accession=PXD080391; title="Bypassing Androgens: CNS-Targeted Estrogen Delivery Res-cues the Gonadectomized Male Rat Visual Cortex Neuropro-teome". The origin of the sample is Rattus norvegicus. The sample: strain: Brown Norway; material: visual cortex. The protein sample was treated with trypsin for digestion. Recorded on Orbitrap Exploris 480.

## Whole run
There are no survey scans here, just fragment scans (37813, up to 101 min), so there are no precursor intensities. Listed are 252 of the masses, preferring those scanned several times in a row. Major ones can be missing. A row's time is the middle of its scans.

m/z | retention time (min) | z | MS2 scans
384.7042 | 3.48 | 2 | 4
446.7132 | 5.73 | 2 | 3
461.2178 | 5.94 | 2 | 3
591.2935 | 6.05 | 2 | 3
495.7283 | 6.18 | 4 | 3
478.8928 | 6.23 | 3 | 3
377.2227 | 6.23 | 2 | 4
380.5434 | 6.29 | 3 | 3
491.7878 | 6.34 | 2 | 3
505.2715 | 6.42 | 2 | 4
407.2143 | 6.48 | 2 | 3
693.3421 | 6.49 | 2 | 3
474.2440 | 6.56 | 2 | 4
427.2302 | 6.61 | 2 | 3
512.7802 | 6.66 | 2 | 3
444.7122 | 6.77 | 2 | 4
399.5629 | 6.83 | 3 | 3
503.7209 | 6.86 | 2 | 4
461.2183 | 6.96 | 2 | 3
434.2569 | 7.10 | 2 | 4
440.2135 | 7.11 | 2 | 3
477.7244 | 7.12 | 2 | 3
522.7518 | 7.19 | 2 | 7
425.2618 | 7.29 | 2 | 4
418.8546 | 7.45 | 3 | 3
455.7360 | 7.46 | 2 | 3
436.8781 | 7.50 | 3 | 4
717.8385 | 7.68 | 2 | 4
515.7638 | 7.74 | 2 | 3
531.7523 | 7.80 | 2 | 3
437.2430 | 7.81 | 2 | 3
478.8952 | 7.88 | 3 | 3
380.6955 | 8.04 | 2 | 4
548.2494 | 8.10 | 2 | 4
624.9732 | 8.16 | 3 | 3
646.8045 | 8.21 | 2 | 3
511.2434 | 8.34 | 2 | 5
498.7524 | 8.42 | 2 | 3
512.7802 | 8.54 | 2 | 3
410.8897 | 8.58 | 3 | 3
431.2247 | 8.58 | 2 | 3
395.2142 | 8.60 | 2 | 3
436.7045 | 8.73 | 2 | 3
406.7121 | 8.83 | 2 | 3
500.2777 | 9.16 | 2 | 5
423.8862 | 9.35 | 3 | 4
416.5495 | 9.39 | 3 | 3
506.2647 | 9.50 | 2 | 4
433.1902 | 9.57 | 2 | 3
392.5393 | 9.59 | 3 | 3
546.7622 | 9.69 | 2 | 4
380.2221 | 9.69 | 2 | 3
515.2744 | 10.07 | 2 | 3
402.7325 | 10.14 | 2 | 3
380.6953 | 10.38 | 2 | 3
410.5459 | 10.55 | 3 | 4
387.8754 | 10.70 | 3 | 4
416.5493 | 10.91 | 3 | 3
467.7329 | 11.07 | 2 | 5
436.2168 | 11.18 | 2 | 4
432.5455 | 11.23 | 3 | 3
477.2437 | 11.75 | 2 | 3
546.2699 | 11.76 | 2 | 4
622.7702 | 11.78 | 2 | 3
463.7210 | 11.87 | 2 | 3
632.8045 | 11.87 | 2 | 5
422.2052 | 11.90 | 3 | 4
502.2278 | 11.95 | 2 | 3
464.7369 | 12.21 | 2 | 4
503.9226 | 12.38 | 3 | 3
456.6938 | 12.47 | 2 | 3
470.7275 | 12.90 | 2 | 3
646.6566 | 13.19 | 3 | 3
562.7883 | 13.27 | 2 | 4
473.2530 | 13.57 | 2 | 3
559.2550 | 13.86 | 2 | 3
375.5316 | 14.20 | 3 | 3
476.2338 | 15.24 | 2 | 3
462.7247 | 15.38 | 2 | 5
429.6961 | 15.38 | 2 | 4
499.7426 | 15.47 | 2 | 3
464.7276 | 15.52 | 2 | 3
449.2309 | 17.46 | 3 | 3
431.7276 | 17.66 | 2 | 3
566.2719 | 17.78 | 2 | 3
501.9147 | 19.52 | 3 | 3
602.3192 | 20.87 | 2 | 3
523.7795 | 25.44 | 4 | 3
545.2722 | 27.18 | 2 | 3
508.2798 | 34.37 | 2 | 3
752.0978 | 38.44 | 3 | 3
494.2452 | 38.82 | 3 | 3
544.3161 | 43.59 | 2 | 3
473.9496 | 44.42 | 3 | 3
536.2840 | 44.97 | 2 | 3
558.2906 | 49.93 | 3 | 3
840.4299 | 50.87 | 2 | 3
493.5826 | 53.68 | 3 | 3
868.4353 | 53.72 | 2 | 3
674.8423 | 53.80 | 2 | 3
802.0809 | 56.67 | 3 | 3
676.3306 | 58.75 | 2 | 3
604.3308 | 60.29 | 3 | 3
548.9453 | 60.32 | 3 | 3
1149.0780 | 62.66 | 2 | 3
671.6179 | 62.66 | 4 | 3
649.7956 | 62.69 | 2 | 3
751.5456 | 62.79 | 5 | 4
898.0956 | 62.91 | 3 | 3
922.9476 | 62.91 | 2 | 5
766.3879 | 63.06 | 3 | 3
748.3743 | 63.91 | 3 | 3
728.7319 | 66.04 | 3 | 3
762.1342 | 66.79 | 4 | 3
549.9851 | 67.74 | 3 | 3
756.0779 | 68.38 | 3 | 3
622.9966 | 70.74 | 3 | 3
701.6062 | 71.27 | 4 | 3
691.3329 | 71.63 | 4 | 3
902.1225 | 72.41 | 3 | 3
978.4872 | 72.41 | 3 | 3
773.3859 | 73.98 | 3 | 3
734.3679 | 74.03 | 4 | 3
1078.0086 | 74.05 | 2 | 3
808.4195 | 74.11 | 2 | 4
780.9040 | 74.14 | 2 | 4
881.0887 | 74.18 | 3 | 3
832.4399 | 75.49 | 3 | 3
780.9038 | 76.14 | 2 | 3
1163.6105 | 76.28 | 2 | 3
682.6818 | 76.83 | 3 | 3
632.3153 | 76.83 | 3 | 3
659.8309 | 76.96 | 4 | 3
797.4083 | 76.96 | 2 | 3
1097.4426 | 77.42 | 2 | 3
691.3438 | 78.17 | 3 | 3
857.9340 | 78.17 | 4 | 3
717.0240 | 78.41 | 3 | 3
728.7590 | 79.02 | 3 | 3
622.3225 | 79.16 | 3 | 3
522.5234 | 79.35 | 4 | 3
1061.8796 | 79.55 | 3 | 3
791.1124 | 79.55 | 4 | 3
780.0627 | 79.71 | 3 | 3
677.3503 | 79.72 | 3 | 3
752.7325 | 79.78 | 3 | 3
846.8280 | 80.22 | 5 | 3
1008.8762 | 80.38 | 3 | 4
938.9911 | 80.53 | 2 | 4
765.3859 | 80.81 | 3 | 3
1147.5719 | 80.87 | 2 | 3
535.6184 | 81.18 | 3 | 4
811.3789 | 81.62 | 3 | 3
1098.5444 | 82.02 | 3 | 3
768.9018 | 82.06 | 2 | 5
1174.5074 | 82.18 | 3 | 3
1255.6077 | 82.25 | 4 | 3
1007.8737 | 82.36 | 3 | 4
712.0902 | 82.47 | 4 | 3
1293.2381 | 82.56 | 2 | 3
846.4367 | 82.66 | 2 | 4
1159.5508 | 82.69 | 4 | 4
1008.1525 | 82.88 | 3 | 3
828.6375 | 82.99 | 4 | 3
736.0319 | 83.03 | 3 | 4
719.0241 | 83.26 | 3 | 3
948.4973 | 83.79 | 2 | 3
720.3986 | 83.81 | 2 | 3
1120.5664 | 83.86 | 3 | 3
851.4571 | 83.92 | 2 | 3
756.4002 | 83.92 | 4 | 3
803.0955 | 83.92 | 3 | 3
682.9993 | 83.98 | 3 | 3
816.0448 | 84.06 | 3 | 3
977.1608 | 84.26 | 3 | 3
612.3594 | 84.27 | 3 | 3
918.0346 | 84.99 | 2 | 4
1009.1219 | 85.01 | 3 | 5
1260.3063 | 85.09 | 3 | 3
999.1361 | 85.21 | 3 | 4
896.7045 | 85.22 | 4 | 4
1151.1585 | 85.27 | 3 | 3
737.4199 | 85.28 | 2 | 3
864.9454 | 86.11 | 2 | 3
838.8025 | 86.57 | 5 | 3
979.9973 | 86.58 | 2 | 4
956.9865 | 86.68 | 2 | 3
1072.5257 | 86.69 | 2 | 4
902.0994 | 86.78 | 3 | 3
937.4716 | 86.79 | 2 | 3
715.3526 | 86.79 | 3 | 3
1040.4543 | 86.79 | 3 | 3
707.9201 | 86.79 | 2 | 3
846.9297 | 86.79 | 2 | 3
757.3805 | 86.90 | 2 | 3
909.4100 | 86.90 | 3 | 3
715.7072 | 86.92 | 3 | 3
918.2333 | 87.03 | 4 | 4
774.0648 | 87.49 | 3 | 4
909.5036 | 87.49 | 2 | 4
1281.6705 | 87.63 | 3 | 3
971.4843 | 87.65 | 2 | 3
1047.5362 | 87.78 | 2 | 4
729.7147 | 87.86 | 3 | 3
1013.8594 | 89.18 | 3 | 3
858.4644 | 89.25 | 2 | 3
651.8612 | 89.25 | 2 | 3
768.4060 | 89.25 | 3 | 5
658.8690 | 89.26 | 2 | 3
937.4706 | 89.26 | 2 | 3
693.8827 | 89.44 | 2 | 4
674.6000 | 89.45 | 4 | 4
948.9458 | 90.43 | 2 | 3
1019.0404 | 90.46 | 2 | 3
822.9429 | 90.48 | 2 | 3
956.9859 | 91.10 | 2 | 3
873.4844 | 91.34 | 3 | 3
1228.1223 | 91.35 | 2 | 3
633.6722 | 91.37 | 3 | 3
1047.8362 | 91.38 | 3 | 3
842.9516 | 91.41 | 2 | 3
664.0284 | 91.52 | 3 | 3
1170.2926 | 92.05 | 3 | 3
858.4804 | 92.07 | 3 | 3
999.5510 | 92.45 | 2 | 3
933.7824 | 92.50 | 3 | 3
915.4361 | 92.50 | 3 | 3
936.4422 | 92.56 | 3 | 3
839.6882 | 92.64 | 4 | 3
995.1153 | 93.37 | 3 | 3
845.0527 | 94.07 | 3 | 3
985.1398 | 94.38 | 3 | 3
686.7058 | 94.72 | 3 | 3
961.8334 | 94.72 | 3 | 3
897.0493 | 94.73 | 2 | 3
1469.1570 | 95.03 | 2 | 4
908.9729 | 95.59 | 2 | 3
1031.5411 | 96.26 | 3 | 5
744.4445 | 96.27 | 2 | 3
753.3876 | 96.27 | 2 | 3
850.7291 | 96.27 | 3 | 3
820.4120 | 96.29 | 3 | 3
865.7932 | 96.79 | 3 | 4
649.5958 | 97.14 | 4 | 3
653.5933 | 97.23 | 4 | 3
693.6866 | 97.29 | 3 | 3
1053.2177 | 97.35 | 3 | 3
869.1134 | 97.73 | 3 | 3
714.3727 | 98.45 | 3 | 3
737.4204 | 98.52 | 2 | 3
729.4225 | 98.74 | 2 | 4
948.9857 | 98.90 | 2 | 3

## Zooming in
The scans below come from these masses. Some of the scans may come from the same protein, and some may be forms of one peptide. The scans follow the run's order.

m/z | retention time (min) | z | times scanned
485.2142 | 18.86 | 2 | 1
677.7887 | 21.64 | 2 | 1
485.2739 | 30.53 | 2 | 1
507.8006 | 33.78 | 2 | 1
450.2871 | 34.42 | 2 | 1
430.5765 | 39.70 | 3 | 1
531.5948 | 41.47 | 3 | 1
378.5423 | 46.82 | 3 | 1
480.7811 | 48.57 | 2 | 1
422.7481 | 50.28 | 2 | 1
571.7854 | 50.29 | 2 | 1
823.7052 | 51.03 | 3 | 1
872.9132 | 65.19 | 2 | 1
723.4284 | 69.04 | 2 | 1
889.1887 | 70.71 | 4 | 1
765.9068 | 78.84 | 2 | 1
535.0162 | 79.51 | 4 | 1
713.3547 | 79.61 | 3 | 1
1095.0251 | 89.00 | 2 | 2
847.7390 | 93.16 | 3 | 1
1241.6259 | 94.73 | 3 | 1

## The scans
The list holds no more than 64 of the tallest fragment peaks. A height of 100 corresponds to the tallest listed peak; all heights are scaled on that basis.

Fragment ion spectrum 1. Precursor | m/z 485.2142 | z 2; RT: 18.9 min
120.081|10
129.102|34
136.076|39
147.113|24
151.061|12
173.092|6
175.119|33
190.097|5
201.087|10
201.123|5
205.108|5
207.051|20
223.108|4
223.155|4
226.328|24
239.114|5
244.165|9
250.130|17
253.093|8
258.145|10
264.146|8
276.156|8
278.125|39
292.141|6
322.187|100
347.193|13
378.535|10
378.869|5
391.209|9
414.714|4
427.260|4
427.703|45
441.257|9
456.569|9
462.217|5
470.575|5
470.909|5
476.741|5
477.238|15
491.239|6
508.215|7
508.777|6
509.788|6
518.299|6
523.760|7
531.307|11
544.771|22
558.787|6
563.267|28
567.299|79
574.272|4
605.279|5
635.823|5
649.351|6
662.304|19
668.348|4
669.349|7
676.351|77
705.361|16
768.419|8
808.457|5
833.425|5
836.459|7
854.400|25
What each peak is: 136.076 is immonium Y, 175.119 is y1, 662.304 is y7, 491.239 is y5, 605.279 is y6
Interpretation: GSYGNGGAMR
Estimated probability: 0.90
Alternative assignments: n/a
Protein: ADP-ribosylhydrolase ARH3 (Adprs, F7FP45)

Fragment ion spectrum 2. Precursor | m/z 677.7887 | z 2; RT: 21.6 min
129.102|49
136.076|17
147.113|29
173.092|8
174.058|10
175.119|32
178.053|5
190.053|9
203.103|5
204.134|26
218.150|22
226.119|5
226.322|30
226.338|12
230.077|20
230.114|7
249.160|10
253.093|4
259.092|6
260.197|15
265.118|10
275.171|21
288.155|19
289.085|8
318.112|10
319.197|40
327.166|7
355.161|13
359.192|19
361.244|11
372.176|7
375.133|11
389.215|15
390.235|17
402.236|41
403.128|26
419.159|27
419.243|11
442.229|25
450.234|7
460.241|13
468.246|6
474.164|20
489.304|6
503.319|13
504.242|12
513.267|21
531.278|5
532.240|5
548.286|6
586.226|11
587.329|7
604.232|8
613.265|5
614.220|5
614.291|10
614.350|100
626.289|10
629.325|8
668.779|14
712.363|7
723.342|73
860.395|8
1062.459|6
What each peak is: 723.342 is y7, 175.119 is y1, 136.076 is immonium Y, 668.779 is prec-H2O(2+), 265.118 is a2, 626.289 is y6, 860.395 is y8, 1062.459 is y10, 613.265 is y11(2+), 614.220 is b5-H2O
Interpretation: EYSDHPSGGSYR
Estimated probability: 0.99
Alternative assignments: n/a
Protein: RNA-binding motif protein, X chromosome retrogene-like (Rbmxrtl, P84586) (or a close relative)

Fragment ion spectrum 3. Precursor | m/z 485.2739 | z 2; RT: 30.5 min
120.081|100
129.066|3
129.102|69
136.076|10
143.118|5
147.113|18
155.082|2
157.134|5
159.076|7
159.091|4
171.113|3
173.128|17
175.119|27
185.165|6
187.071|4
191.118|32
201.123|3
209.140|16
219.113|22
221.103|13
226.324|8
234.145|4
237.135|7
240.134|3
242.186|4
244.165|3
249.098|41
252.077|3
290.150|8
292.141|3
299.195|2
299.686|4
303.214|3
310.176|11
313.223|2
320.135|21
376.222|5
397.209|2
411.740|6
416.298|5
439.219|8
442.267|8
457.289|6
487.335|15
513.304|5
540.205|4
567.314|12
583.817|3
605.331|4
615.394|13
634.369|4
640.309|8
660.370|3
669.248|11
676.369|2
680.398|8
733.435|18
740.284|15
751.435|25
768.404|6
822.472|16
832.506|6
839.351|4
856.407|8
What each peak is: 120.081 is immonium F, 129.102 is y1-H2O, 191.118 is a2, 751.435 is y6, 219.113 is b2, 147.113 is y1, 822.472 is y7, 567.314 is y4, 310.176 is y2, 136.076 is immonium Y, 290.150 is b3, 680.398 is y5, 442.267 is internal ALKE, 439.219 is y3, 411.740 is y7(2+), 376.222 is y6(2+), 242.186 is internal LK, 660.370 is b6, 313.223 is internal ALK
Interpretation: FAALKEYK
Estimated probability: 0.99
Alternative assignments: n/a
Protein: Beta-2-glycoprotein 1 (Apoh, A6HK92)
Apparently also in the isolation window: DATHDEAVQALKR, 3+, precursor 485.25. Ions: 175.119 is y1, 187.071 is b2, 303.214 is y2, 416.298 is y3, 487.335 is y4, 540.205 is b5, 615.394 is y5, 669.248 is b6, 740.284 is b7, 839.351 is b8

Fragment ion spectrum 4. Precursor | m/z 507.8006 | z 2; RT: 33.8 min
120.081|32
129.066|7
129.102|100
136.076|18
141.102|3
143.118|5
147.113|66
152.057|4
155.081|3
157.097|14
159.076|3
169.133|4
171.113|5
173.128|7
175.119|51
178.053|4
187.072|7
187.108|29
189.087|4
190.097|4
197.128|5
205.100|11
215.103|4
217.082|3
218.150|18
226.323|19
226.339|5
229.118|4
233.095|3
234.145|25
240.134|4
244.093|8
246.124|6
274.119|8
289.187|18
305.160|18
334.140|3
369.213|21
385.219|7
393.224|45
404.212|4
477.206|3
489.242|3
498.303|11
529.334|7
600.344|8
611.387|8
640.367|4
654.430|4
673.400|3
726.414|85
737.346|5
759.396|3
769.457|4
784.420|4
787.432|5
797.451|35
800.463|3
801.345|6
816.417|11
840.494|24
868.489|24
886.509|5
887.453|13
What each peak is: 129.102 is y1-H2O, 726.414 is b6, 147.113 is y1, 797.451 is b7, 868.489 is b8, 840.494 is a8, 218.150 is y2, 289.187 is y3, 498.303 is b4, 611.387 is b5, 385.219 is b3, 404.212 is y4, 769.457 is a7
Interpretation: RVELLDAAK
Estimated probability: 0.99
Alternative assignments: n/a
Protein: N-acylglucosamine 2-epimerase (Renbp, P51607)

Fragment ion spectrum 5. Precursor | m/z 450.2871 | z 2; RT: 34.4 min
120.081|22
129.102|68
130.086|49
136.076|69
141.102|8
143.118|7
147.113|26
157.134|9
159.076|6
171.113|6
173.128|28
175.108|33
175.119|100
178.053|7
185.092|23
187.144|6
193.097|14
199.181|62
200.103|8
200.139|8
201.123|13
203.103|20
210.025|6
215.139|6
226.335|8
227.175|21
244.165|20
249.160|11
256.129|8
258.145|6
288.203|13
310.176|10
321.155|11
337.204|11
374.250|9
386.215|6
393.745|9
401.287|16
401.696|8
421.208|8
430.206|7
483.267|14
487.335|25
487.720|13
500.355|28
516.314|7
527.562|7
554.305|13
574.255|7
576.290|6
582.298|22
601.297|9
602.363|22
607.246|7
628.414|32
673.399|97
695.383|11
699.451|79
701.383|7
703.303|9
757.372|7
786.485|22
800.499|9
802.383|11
What each peak is: 175.119 is y1, 673.399 is y6, 199.181 is a2, 487.335 is y4, 602.363 is y5, 786.485 is y7, 227.175 is b2, 337.204 is y6(2+), 374.250 is y3, 393.745 is y7(2+)
Interpretation: LLADLAKR
Estimated probability: 0.99
Alternative assignments: n/a
Protein: NmrA-like family domain-containing protein 1 (Fragments) (Nmral1, P86172)
Apparently also in the isolation window: TTAQVLIR, 2+, precursor 451.28. Ions: 203.103 is b2, 288.203 is y2, 401.287 is y3, 500.355 is y4, 628.414 is y5, 699.451 is y6, 800.499 is y7

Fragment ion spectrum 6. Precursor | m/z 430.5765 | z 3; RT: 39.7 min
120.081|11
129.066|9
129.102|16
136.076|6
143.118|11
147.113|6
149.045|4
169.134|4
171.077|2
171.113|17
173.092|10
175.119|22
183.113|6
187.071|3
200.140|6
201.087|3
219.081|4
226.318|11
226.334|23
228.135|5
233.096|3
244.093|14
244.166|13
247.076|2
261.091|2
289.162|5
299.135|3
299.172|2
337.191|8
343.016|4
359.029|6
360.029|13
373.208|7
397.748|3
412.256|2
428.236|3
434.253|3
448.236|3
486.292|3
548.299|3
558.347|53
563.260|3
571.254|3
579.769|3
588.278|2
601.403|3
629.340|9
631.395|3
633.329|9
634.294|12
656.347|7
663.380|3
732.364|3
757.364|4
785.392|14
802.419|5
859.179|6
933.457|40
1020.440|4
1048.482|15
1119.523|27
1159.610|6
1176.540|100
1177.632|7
What each peak is: 175.119 is y1, 120.081 is immonium F, 629.340 is b5, 1159.610 is y9-NH3, 428.236 is y7-H2O(2+), 434.253 is y3, 548.299 is y4
Interpretation: LFRPDLNMKR
Estimated probability: 0.90
Alternative assignments: n/a
Protein: Branched-chain-amino-acid aminotransferase, cytosolic (Bcat1, P54690)
Apparently also in the isolation window: LGADMEDLRNR, 3+, precursor 430.55. Ions: 171.113 is b2, 289.162 is y2, 558.347 is y4, 802.419 is y6, 933.457 is y7, 1048.482 is y8, 1119.523 is y9, 1176.540 is y10

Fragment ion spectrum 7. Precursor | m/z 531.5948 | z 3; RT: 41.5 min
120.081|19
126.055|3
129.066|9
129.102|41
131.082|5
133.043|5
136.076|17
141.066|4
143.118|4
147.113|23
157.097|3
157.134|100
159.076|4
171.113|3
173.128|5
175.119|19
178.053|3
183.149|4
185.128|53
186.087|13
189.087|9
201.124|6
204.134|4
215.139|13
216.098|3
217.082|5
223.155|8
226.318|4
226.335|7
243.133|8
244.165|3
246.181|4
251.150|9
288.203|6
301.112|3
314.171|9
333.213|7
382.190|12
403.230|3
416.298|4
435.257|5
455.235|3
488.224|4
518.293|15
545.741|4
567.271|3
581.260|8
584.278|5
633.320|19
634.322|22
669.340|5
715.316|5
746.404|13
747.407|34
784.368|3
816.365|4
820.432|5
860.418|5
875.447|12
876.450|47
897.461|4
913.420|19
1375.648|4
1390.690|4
What each peak is: 129.102 is y1-H2O, 147.113 is y1, 913.420 is y8, 186.087 is b2, 584.278 is y5, 715.316 is y6, 816.365 is y7, 567.271 is b5, 455.235 is y4
Interpretation: GQMLHIPTMENGHK
Estimated probability: 0.90
Alternative assignments: n/a
Protein: Branched-chain-amino-acid aminotransferase, cytosolic (Bcat1, P54690)

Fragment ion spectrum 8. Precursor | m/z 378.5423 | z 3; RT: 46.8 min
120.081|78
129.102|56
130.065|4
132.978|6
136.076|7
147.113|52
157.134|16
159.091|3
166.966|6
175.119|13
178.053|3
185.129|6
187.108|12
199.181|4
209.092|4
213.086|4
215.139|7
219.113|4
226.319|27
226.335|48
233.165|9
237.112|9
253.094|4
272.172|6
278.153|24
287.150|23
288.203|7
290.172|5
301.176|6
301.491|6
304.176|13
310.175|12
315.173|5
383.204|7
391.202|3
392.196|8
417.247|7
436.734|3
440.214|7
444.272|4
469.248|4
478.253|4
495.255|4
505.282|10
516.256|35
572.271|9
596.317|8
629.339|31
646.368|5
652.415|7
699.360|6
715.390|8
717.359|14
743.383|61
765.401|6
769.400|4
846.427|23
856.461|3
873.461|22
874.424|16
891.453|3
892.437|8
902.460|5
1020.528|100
Compared with scan 6, this peptide measures about 156.10 Da lighter. Recurring here: that scan's b5. Moved by the same mass: scan 6's y3 to 278.153 (y2 here), y4 to 392.196 (y3 here).
What each peak is: 1020.528 is y8, 120.081 is immonium F, 129.102 is y1-H2O, 147.113 is y1, 516.256 is internal FRPD, 629.339 is b5, 278.153 is y2, 873.461 is y7, 717.359 is y6, 505.282 is y4, 233.165 is a2, 392.196 is y3, 440.214 is internal PDLN, 315.173 is b5(2+), 856.461 is b7
Interpretation: LFRPDLNMK
Estimated probability: 0.99
Alternative assignments: n/a
Protein: Branched-chain-amino-acid aminotransferase, cytosolic (Bcat1, P54690)

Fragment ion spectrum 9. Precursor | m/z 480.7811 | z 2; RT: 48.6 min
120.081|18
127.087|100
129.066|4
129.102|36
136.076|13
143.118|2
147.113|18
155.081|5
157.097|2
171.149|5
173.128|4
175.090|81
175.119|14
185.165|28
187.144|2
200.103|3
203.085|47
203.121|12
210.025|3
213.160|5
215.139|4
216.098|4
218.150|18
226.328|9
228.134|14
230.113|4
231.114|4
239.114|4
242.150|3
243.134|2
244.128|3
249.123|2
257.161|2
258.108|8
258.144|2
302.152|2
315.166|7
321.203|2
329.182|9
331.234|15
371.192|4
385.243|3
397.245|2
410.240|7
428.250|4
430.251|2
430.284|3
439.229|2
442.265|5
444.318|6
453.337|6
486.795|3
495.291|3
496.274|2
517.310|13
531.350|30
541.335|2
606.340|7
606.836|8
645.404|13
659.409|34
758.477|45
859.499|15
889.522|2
What each peak is: 175.090 is a2, 203.085 is b2, 758.477 is y7, 129.102 is y1-H2O, 659.409 is y6, 531.350 is y5, 218.150 is y2, 147.113 is y1, 331.234 is y3, 228.134 is internal VQ, 203.121 is internal MV-CO, 329.182 is internal QSL, 315.166 is internal VQS, 444.318 is y4, 442.265 is internal QSLL, 428.250 is internal VQSL, 216.098 is internal QS, 231.114 is internal MV, 385.243 is internal SLLA, 302.152 is b3, 889.522 is y8, 321.203 is y6-H2O(2+)
Interpretation: AMVQSLLAK
Estimated probability: 0.99
Alternative assignments: n/a
Protein: ADP-ribosylhydrolase ARH3 (Adprs, F7FP45)

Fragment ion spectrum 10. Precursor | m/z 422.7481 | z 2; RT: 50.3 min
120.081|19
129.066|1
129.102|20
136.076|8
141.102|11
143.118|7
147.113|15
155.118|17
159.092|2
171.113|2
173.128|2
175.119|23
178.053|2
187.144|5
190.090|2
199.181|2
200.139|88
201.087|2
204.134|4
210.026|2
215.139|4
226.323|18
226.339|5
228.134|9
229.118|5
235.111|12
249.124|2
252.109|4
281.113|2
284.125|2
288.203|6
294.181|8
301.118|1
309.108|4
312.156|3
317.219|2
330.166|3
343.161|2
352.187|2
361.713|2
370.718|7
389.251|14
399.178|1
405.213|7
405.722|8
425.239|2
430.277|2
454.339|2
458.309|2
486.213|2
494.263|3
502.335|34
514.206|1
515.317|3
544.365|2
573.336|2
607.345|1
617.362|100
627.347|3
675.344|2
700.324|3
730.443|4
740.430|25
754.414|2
What each peak is: 617.362 is y5, 200.139 is a2, 502.335 is y4, 175.119 is y1, 389.251 is y3, 228.134 is b2, 288.203 is y2, 229.118 is internal ID, 187.144 is internal LT-CO, 215.139 is internal LT, 730.443 is y6, 312.156 is internal DLT-H2O, 330.166 is internal DLT, 343.161 is b3
Interpretation: NIDLTLR
Estimated probability: 0.99
Alternative assignments: n/a
Protein: NmrA-like family domain-containing protein 1 (Fragments) (Nmral1, P86172)

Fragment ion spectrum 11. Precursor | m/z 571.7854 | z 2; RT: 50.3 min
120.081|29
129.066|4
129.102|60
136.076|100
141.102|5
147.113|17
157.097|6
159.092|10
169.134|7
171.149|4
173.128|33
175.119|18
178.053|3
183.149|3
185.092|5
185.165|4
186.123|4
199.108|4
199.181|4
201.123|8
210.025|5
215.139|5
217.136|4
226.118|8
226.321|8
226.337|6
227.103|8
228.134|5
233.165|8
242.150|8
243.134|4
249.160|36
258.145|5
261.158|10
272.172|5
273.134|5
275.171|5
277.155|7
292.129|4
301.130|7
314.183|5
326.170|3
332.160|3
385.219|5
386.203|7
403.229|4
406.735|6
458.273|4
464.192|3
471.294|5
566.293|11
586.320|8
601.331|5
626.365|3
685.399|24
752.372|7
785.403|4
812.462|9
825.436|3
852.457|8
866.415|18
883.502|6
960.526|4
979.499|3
What each peak is: 136.076 is immonium Y, 129.102 is y1-H2O, 249.160 is a2, 866.415 is y6, 147.113 is y1, 566.293 is y4, 159.092 is immonium W, 752.372 is y5, 277.155 is b2, 386.203 is y3-NH3, 385.219 is y3-H2O, 258.145 is y2-NH3, 275.171 is y2, 403.229 is y3, 464.192 is internal NWY, 979.499 is y7
Interpretation: YLNWYQQK
Estimated probability: 0.99
Alternative assignments: n/a

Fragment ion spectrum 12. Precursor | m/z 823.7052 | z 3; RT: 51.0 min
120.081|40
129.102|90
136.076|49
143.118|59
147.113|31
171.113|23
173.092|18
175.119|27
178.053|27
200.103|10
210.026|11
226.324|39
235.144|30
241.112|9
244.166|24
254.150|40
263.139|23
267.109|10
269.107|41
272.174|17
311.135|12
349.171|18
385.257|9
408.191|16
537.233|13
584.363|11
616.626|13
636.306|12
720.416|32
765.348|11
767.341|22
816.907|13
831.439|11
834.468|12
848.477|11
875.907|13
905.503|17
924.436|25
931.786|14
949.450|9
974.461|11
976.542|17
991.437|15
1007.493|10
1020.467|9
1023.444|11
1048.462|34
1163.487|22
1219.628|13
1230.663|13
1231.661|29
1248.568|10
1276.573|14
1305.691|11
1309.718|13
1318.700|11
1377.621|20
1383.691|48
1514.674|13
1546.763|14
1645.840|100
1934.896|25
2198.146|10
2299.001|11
What each peak is: 129.102 is y1-H2O, 143.118 is a2, 136.076 is immonium Y, 120.081 is immonium F, 1048.462 is y9, 147.113 is y1, 1934.896 is y16, 171.113 is b2, 1163.487 is y10, 408.191 is y3, 991.437 is y8, 1276.573 is y11, 537.233 is y4, 636.306 is y5, 765.348 is y6, 2299.001 is y19
Interpretation: AVFGC(cam)HETYKLDGPEEVEC(cam)TK
Estimated probability: 0.99
Alternative assignments: n/a
Protein: Beta-2-glycoprotein 1 (Apoh, A6HK92)

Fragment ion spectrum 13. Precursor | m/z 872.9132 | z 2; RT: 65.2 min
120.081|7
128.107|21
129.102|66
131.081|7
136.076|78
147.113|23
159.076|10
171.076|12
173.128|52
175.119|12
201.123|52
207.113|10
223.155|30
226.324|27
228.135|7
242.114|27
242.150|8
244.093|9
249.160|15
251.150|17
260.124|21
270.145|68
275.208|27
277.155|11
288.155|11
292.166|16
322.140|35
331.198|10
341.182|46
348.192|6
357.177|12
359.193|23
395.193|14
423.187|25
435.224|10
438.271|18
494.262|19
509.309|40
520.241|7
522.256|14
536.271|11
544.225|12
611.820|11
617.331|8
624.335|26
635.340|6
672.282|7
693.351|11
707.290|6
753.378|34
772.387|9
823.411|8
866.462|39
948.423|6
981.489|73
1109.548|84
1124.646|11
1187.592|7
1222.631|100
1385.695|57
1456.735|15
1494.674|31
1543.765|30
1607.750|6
What each peak is: 1494.674 is y13, 223.155 is a2, 251.150 is b2, 175.119 is y1, 1607.750 is y14
Interpretation: HITMDDLSTALEENR
Estimated probability: 0.60
Alternative assignments: something unlisted, 0.40
Protein: Branched-chain-amino-acid aminotransferase, cytosolic (Bcat1, P54690), if the peptide is right
Apparently also in the isolation window: VTSAYLQDIEDAYKK, 2+, precursor 872.44. Ions: 147.113 is y1, 201.123 is b2, 275.208 is y2, 288.155 is b3, 359.193 is b4, 438.271 is y3, 509.309 is y4, 522.256 is b5, 624.335 is y5, 635.340 is b6, 753.378 is y6, 866.462 is y7, 981.489 is y8, 1109.548 is y9, 1222.631 is y10, 1385.695 is y11, 1456.735 is y12, 1543.765 is y13

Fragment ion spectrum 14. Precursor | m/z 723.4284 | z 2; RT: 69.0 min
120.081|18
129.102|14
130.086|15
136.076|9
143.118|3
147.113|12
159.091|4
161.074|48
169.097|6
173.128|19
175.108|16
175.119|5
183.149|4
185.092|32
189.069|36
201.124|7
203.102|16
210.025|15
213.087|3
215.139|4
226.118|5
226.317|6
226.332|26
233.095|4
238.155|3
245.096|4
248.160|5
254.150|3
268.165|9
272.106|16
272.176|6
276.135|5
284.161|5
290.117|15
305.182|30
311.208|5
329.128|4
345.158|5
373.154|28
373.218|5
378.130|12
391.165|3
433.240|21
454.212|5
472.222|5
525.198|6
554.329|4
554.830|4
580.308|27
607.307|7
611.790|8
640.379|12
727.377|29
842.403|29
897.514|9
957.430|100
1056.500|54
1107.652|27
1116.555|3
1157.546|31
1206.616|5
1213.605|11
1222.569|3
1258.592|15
What each peak is: 1107.652 is y11, 640.379 is y6, 897.514 is y9, 268.165 is b3, 175.119 is y1, 373.218 is y3, 554.830 is y11(2+) isotope, 554.329 is y11(2+), 143.118 is a2
Interpretation: LGPAPLGSLPAVPTR
Estimated probability: 0.90
Alternative assignments: n/a
Protein: N-acylglucosamine 2-epimerase (Renbp, P51607)

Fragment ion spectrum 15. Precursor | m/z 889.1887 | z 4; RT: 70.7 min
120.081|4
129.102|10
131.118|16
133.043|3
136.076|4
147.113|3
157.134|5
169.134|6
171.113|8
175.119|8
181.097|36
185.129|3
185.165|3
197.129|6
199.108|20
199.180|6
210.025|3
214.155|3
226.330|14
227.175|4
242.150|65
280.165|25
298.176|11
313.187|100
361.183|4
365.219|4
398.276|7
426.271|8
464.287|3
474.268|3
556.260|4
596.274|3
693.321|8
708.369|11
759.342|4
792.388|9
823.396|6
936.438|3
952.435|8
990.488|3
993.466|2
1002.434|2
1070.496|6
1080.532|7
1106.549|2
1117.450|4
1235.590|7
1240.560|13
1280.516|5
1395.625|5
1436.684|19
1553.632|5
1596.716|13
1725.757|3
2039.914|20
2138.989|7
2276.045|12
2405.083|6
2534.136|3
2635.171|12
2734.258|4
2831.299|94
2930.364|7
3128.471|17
What each peak is: 313.187 is b3, 2831.299 is y25, 242.150 is b2, 181.097 is y3(2+), 280.165 is internal PTV-H2O, 199.108 is internal PT, 2039.914 is y18, 1436.684 is y12, 3128.471 is y28, 1240.560 is y10, 1596.716 is y13, 2276.045 is y20, 2635.171 is y23, 298.176 is internal PTV, 708.369 is y6, 171.113 is internal GL, 426.271 is b4, 175.119 is y1, 952.435 is y8, 693.321 is internal PVTEEH, 2138.989 is y19, 398.276 is a4, 2930.364 is y26, 1080.532 is y9, 197.129 is internal VP, 823.396 is y7, 169.134 is internal VP-CO, 2405.083 is y21, 157.134 is internal AL-CO, 361.183 is y3, 556.260 is internal PVTEE, 2734.258 is y24, 136.076 is immonium Y, 185.129 is internal AL, 474.268 is y4, 133.043 is immonium C(cam), 214.155 is a2, 1725.757 is y14, 2534.136 is y22
Interpretation: IQALPTVPVTEEHVGSGLEC(cam)PVC(cam)KEDYALGER
Estimated probability: 0.99
Alternative assignments: n/a
Protein: RING-type E3 ubiquitin transferase (Rnf126, A0ABZ3NNE8)

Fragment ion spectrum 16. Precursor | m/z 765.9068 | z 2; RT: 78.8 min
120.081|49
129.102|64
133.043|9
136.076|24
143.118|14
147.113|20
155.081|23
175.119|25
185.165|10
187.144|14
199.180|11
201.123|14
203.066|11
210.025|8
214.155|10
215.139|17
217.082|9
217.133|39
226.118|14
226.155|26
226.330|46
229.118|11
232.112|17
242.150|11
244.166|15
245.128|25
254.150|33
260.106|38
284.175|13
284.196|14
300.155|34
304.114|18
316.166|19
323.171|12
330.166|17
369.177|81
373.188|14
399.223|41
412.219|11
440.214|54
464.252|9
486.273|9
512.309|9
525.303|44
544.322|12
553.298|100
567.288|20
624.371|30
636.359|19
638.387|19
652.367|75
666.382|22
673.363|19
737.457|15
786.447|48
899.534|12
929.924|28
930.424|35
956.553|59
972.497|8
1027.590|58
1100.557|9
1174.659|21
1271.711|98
What each peak is: 1271.711 is y12, 956.553 is y9, 1027.590 is y10, 120.081 is immonium F, 786.447 is y7, 260.106 is b2, 175.119 is y1, 1174.659 is y11, 636.359 is y12(2+), 673.363 is y6, 316.166 is internal PFA, 232.112 is a2, 373.188 is internal PFAG, 284.196 is internal GIL, 544.322 is y5, 899.534 is y8, 242.150 is internal AGI, 133.043 is immonium C(cam), 486.273 is internal PFAGI
Interpretation: VC(cam)PFAGILENGVVR
Estimated probability: 0.99
Alternative assignments: n/a
Protein: Beta-2-glycoprotein 1 (Apoh, A6HK92)

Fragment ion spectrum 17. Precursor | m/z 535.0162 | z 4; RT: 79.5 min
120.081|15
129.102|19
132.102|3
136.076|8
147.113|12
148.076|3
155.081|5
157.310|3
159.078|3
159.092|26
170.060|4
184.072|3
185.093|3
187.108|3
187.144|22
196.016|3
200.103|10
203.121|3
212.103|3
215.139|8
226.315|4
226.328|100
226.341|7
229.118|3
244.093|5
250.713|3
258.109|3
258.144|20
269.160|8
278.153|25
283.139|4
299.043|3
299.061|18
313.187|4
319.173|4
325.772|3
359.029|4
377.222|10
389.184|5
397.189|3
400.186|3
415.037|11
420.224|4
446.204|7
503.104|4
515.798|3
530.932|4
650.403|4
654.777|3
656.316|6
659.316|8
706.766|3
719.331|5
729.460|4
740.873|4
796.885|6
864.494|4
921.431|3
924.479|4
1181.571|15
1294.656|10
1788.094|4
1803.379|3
What each peak is: 159.092 is immonium W, 1181.571 is y10, 120.081 is immonium F, 200.103 is b2, 1294.656 is y11, 269.160 is y2, 659.316 is y6, 924.479 is y8, 740.873 is y12(2+), 283.139 is b3-H2O, 132.102 is y1
Interpretation: AQTLDQWLEQHKGDFAHL
Estimated probability: 0.90
Alternative assignments: n/a
Protein: NmrA-like family domain-containing protein 1 (Fragments) (Nmral1, P86172)

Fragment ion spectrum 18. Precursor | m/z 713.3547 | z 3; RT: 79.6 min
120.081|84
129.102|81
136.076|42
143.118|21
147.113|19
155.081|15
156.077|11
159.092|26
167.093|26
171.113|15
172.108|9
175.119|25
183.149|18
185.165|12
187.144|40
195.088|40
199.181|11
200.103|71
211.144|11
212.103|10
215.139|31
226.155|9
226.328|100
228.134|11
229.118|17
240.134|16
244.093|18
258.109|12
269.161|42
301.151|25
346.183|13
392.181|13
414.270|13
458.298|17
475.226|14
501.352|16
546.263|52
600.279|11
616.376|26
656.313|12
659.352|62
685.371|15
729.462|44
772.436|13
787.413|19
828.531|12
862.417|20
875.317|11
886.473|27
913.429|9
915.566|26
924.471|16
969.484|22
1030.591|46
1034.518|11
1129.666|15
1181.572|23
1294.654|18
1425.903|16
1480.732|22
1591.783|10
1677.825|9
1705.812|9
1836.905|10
What each peak is: 120.081 is immonium F, 200.103 is b2, 269.161 is y2, 159.092 is immonium W, 301.151 is b3, 1181.572 is y10, 969.484 is y16(2+), 1480.732 is y12, 862.417 is y14(2+), 787.413 is y7, 1294.654 is y11, 924.471 is y8, 1034.518 is y9-H2O, 1836.905 is y15, 1591.783 is y13-NH3, 172.108 is a2, 1705.812 is y14-H2O
Interpretation: AQTLDQWLEQHKGDFAHL via the M+1 peak
Estimated probability: 0.99
Alternative assignments: n/a
Protein: NmrA-like family domain-containing protein 1 (Fragments) (Nmral1, P86172)

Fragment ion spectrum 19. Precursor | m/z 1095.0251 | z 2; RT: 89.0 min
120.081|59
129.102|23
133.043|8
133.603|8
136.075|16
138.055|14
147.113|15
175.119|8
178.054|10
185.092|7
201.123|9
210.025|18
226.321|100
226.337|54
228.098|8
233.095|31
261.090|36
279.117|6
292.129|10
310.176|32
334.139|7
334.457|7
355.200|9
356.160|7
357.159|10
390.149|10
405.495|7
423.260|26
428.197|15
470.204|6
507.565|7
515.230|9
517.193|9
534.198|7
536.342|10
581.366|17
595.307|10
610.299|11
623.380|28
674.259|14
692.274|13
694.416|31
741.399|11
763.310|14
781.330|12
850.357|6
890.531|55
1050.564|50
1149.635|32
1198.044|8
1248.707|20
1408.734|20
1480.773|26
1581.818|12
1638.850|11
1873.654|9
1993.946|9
What each peak is: 120.081 is immonium F, 890.531 is y8, 1050.564 is y9, 261.090 is b2, 1149.635 is y10, 310.176 is y2, 233.095 is a2, 694.416 is y6, 623.380 is y5, 423.260 is y3, 129.102 is y1-H2O, 1408.734 is y12, 1248.707 is y11, 581.366 is internal PVASIL, 136.075 is immonium Y, 428.197 is internal C(cam)PVA, 147.113 is y1, 763.310 is b8-H2O, 692.274 is b7-H2O, 781.330 is b8, 390.149 is b3-H2O, 357.159 is internal VC(cam)P, 292.129 is internal FGS, 536.342 is y4, 355.200 is internal PVAS, 201.123 is internal SI, 133.043 is immonium C(cam), 534.198 is b5-H2O, 279.117 is internal MF
Interpretation: EMFGSGTAC(cam)VVC(cam)PVASILYK
Estimated probability: 0.99
Alternative assignments: n/a
Protein: Branched-chain-amino-acid aminotransferase, cytosolic (Bcat1, P54690)

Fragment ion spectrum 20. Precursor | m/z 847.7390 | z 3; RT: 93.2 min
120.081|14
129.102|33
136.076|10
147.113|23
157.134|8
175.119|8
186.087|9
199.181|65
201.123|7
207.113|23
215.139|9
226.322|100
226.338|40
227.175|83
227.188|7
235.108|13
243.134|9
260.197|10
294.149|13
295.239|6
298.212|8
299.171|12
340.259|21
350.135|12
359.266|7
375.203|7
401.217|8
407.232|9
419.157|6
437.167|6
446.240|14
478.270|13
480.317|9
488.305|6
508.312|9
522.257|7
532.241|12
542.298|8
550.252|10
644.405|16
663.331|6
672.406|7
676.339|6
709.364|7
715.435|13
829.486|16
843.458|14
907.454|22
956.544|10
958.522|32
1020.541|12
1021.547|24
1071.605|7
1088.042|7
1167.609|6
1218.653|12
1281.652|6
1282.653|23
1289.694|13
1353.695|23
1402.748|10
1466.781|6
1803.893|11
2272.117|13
What each peak is: 129.102 is y1-H2O, 958.522 is y9, 147.113 is y1, 207.113 is a2, 829.486 is y8, 120.081 is immonium F, 235.108 is b2, 715.435 is y7, 532.241 is b5-H2O, 350.135 is b3, 260.197 is y2, 550.252 is b5, 1071.605 is y10, 359.266 is y3, 522.257 is a5, 419.157 is b4-H2O, 663.331 is b6, 437.167 is b4, 488.305 is y4
Interpretation: SFDSLISSNC(cam)TEELENAGVEVLK
Estimated probability: 0.99
Alternative assignments: n/a
Protein: Glutathione reductase (Gsr, A0A8I6A0A3)
Apparently also in the isolation window: ILLANFLAQTEALM(ox)K, 2+, precursor 846.47. Ions: 227.175 is b2, 294.149 is y2, 340.259 is b3, 407.232 is y3, 478.270 is y4, 672.406 is b6, 907.454 is y8, 1020.541 is y9, 1167.609 is y10, 1281.652 is y11

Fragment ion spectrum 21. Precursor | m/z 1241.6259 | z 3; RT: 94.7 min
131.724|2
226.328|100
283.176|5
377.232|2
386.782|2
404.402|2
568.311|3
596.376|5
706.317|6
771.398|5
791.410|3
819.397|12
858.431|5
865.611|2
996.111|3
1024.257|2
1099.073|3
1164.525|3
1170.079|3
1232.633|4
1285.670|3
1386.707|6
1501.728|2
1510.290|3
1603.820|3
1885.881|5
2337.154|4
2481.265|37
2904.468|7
What each peak is: 819.397 is b8, 2904.468 is y26, 1386.707 is b14, 706.317 is b7, 771.398 is y6, 858.431 is y7, 2337.154 is y20, 568.311 is internal PGSVNI, 1285.670 is y11, 1501.728 is y13
Interpretation: DGIEPGHIPGSVNIPFTEFLTSEGLEKSPEEIQR
Estimated probability: 0.60
Alternative assignments: something unlisted, 0.40
Protein: 3-mercaptopyruvate sulfurtransferase (Mpst, P97532), if the peptide is right

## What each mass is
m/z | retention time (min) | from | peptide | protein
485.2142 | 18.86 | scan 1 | GSYGNGGAMR | Adprs
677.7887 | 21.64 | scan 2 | EYSDHPSGGSYR | Rbmxrtl (or a close relative)
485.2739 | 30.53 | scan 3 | FAALKEYK | Apoh
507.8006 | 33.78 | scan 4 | RVELLDAAK | Renbp
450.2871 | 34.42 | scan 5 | LLADLAKR | Nmral1
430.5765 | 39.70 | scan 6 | LFRPDLNMKR | Bcat1
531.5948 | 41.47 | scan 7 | GQMLHIPTMENGHK | Bcat1
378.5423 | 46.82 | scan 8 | LFRPDLNMK | Bcat1
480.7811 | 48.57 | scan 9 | AMVQSLLAK | Adprs
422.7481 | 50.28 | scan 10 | NIDLTLR | Nmral1
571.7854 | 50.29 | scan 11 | YLNWYQQK | -
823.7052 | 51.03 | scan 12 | AVFGC(cam)HETYKLDGPEEVEC(cam)TK | Apoh
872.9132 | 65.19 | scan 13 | HITMDDLSTALEENR (uncertain) | Bcat1, if the peptide is right
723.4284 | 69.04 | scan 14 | LGPAPLGSLPAVPTR | Renbp
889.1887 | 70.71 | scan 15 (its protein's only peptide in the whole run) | IQALPTVPVTEEHVGSGLEC(cam)PVC(cam)KEDYALGER | Rnf126 (rests on one peptide)
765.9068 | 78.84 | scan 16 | VC(cam)PFAGILENGVVR | Apoh
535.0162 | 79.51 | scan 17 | AQTLDQWLEQHKGDFAHL | Nmral1
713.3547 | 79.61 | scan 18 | AQTLDQWLEQHKGDFAHL via the M+1 peak | Nmral1
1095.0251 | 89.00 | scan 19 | EMFGSGTAC(cam)VVC(cam)PVASILYK | Bcat1
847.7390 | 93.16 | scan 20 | SFDSLISSNC(cam)TEELENAGVEVLK | Gsr
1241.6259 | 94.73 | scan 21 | DGIEPGHIPGSVNIPFTEFLTSEGLEKSPEEIQR (uncertain) | Mpst, if the peptide is right

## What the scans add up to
- Scans 1 and 9: 2 peptides of ADP-ribosylhydrolase ARH3 (Adprs, F7FP45). These scans cover residues 90-98 and 153-162 of its 370 residues.
- Scans 3, 12 and 16: 3 peptides of Beta-2-glycoprotein 1 (Apoh, A6HK92). These scans cover residues 83-96, 150-157 and 230-250 of its 345 residues.
- Scans 4 and 14: 2 peptides of N-acylglucosamine 2-epimerase (Renbp, P51607). These scans cover residues 77-85 and 401-415 of its 419 residues.
- Scans 5, 10, 17 and 18: 3 peptides of NmrA-like family domain-containing protein 1 (Fragments) (Nmral1, P86172). These scans cover residues 39-46 and 126-150 of its 150 residues.
- Scans 6, 7, 8 and 19: 4 peptides of Branched-chain-amino-acid aminotransferase, cytosolic (Bcat1, P54690). These scans cover residues 135-144 and 352-385 of its 411 residues. Scan 13 may belong here too.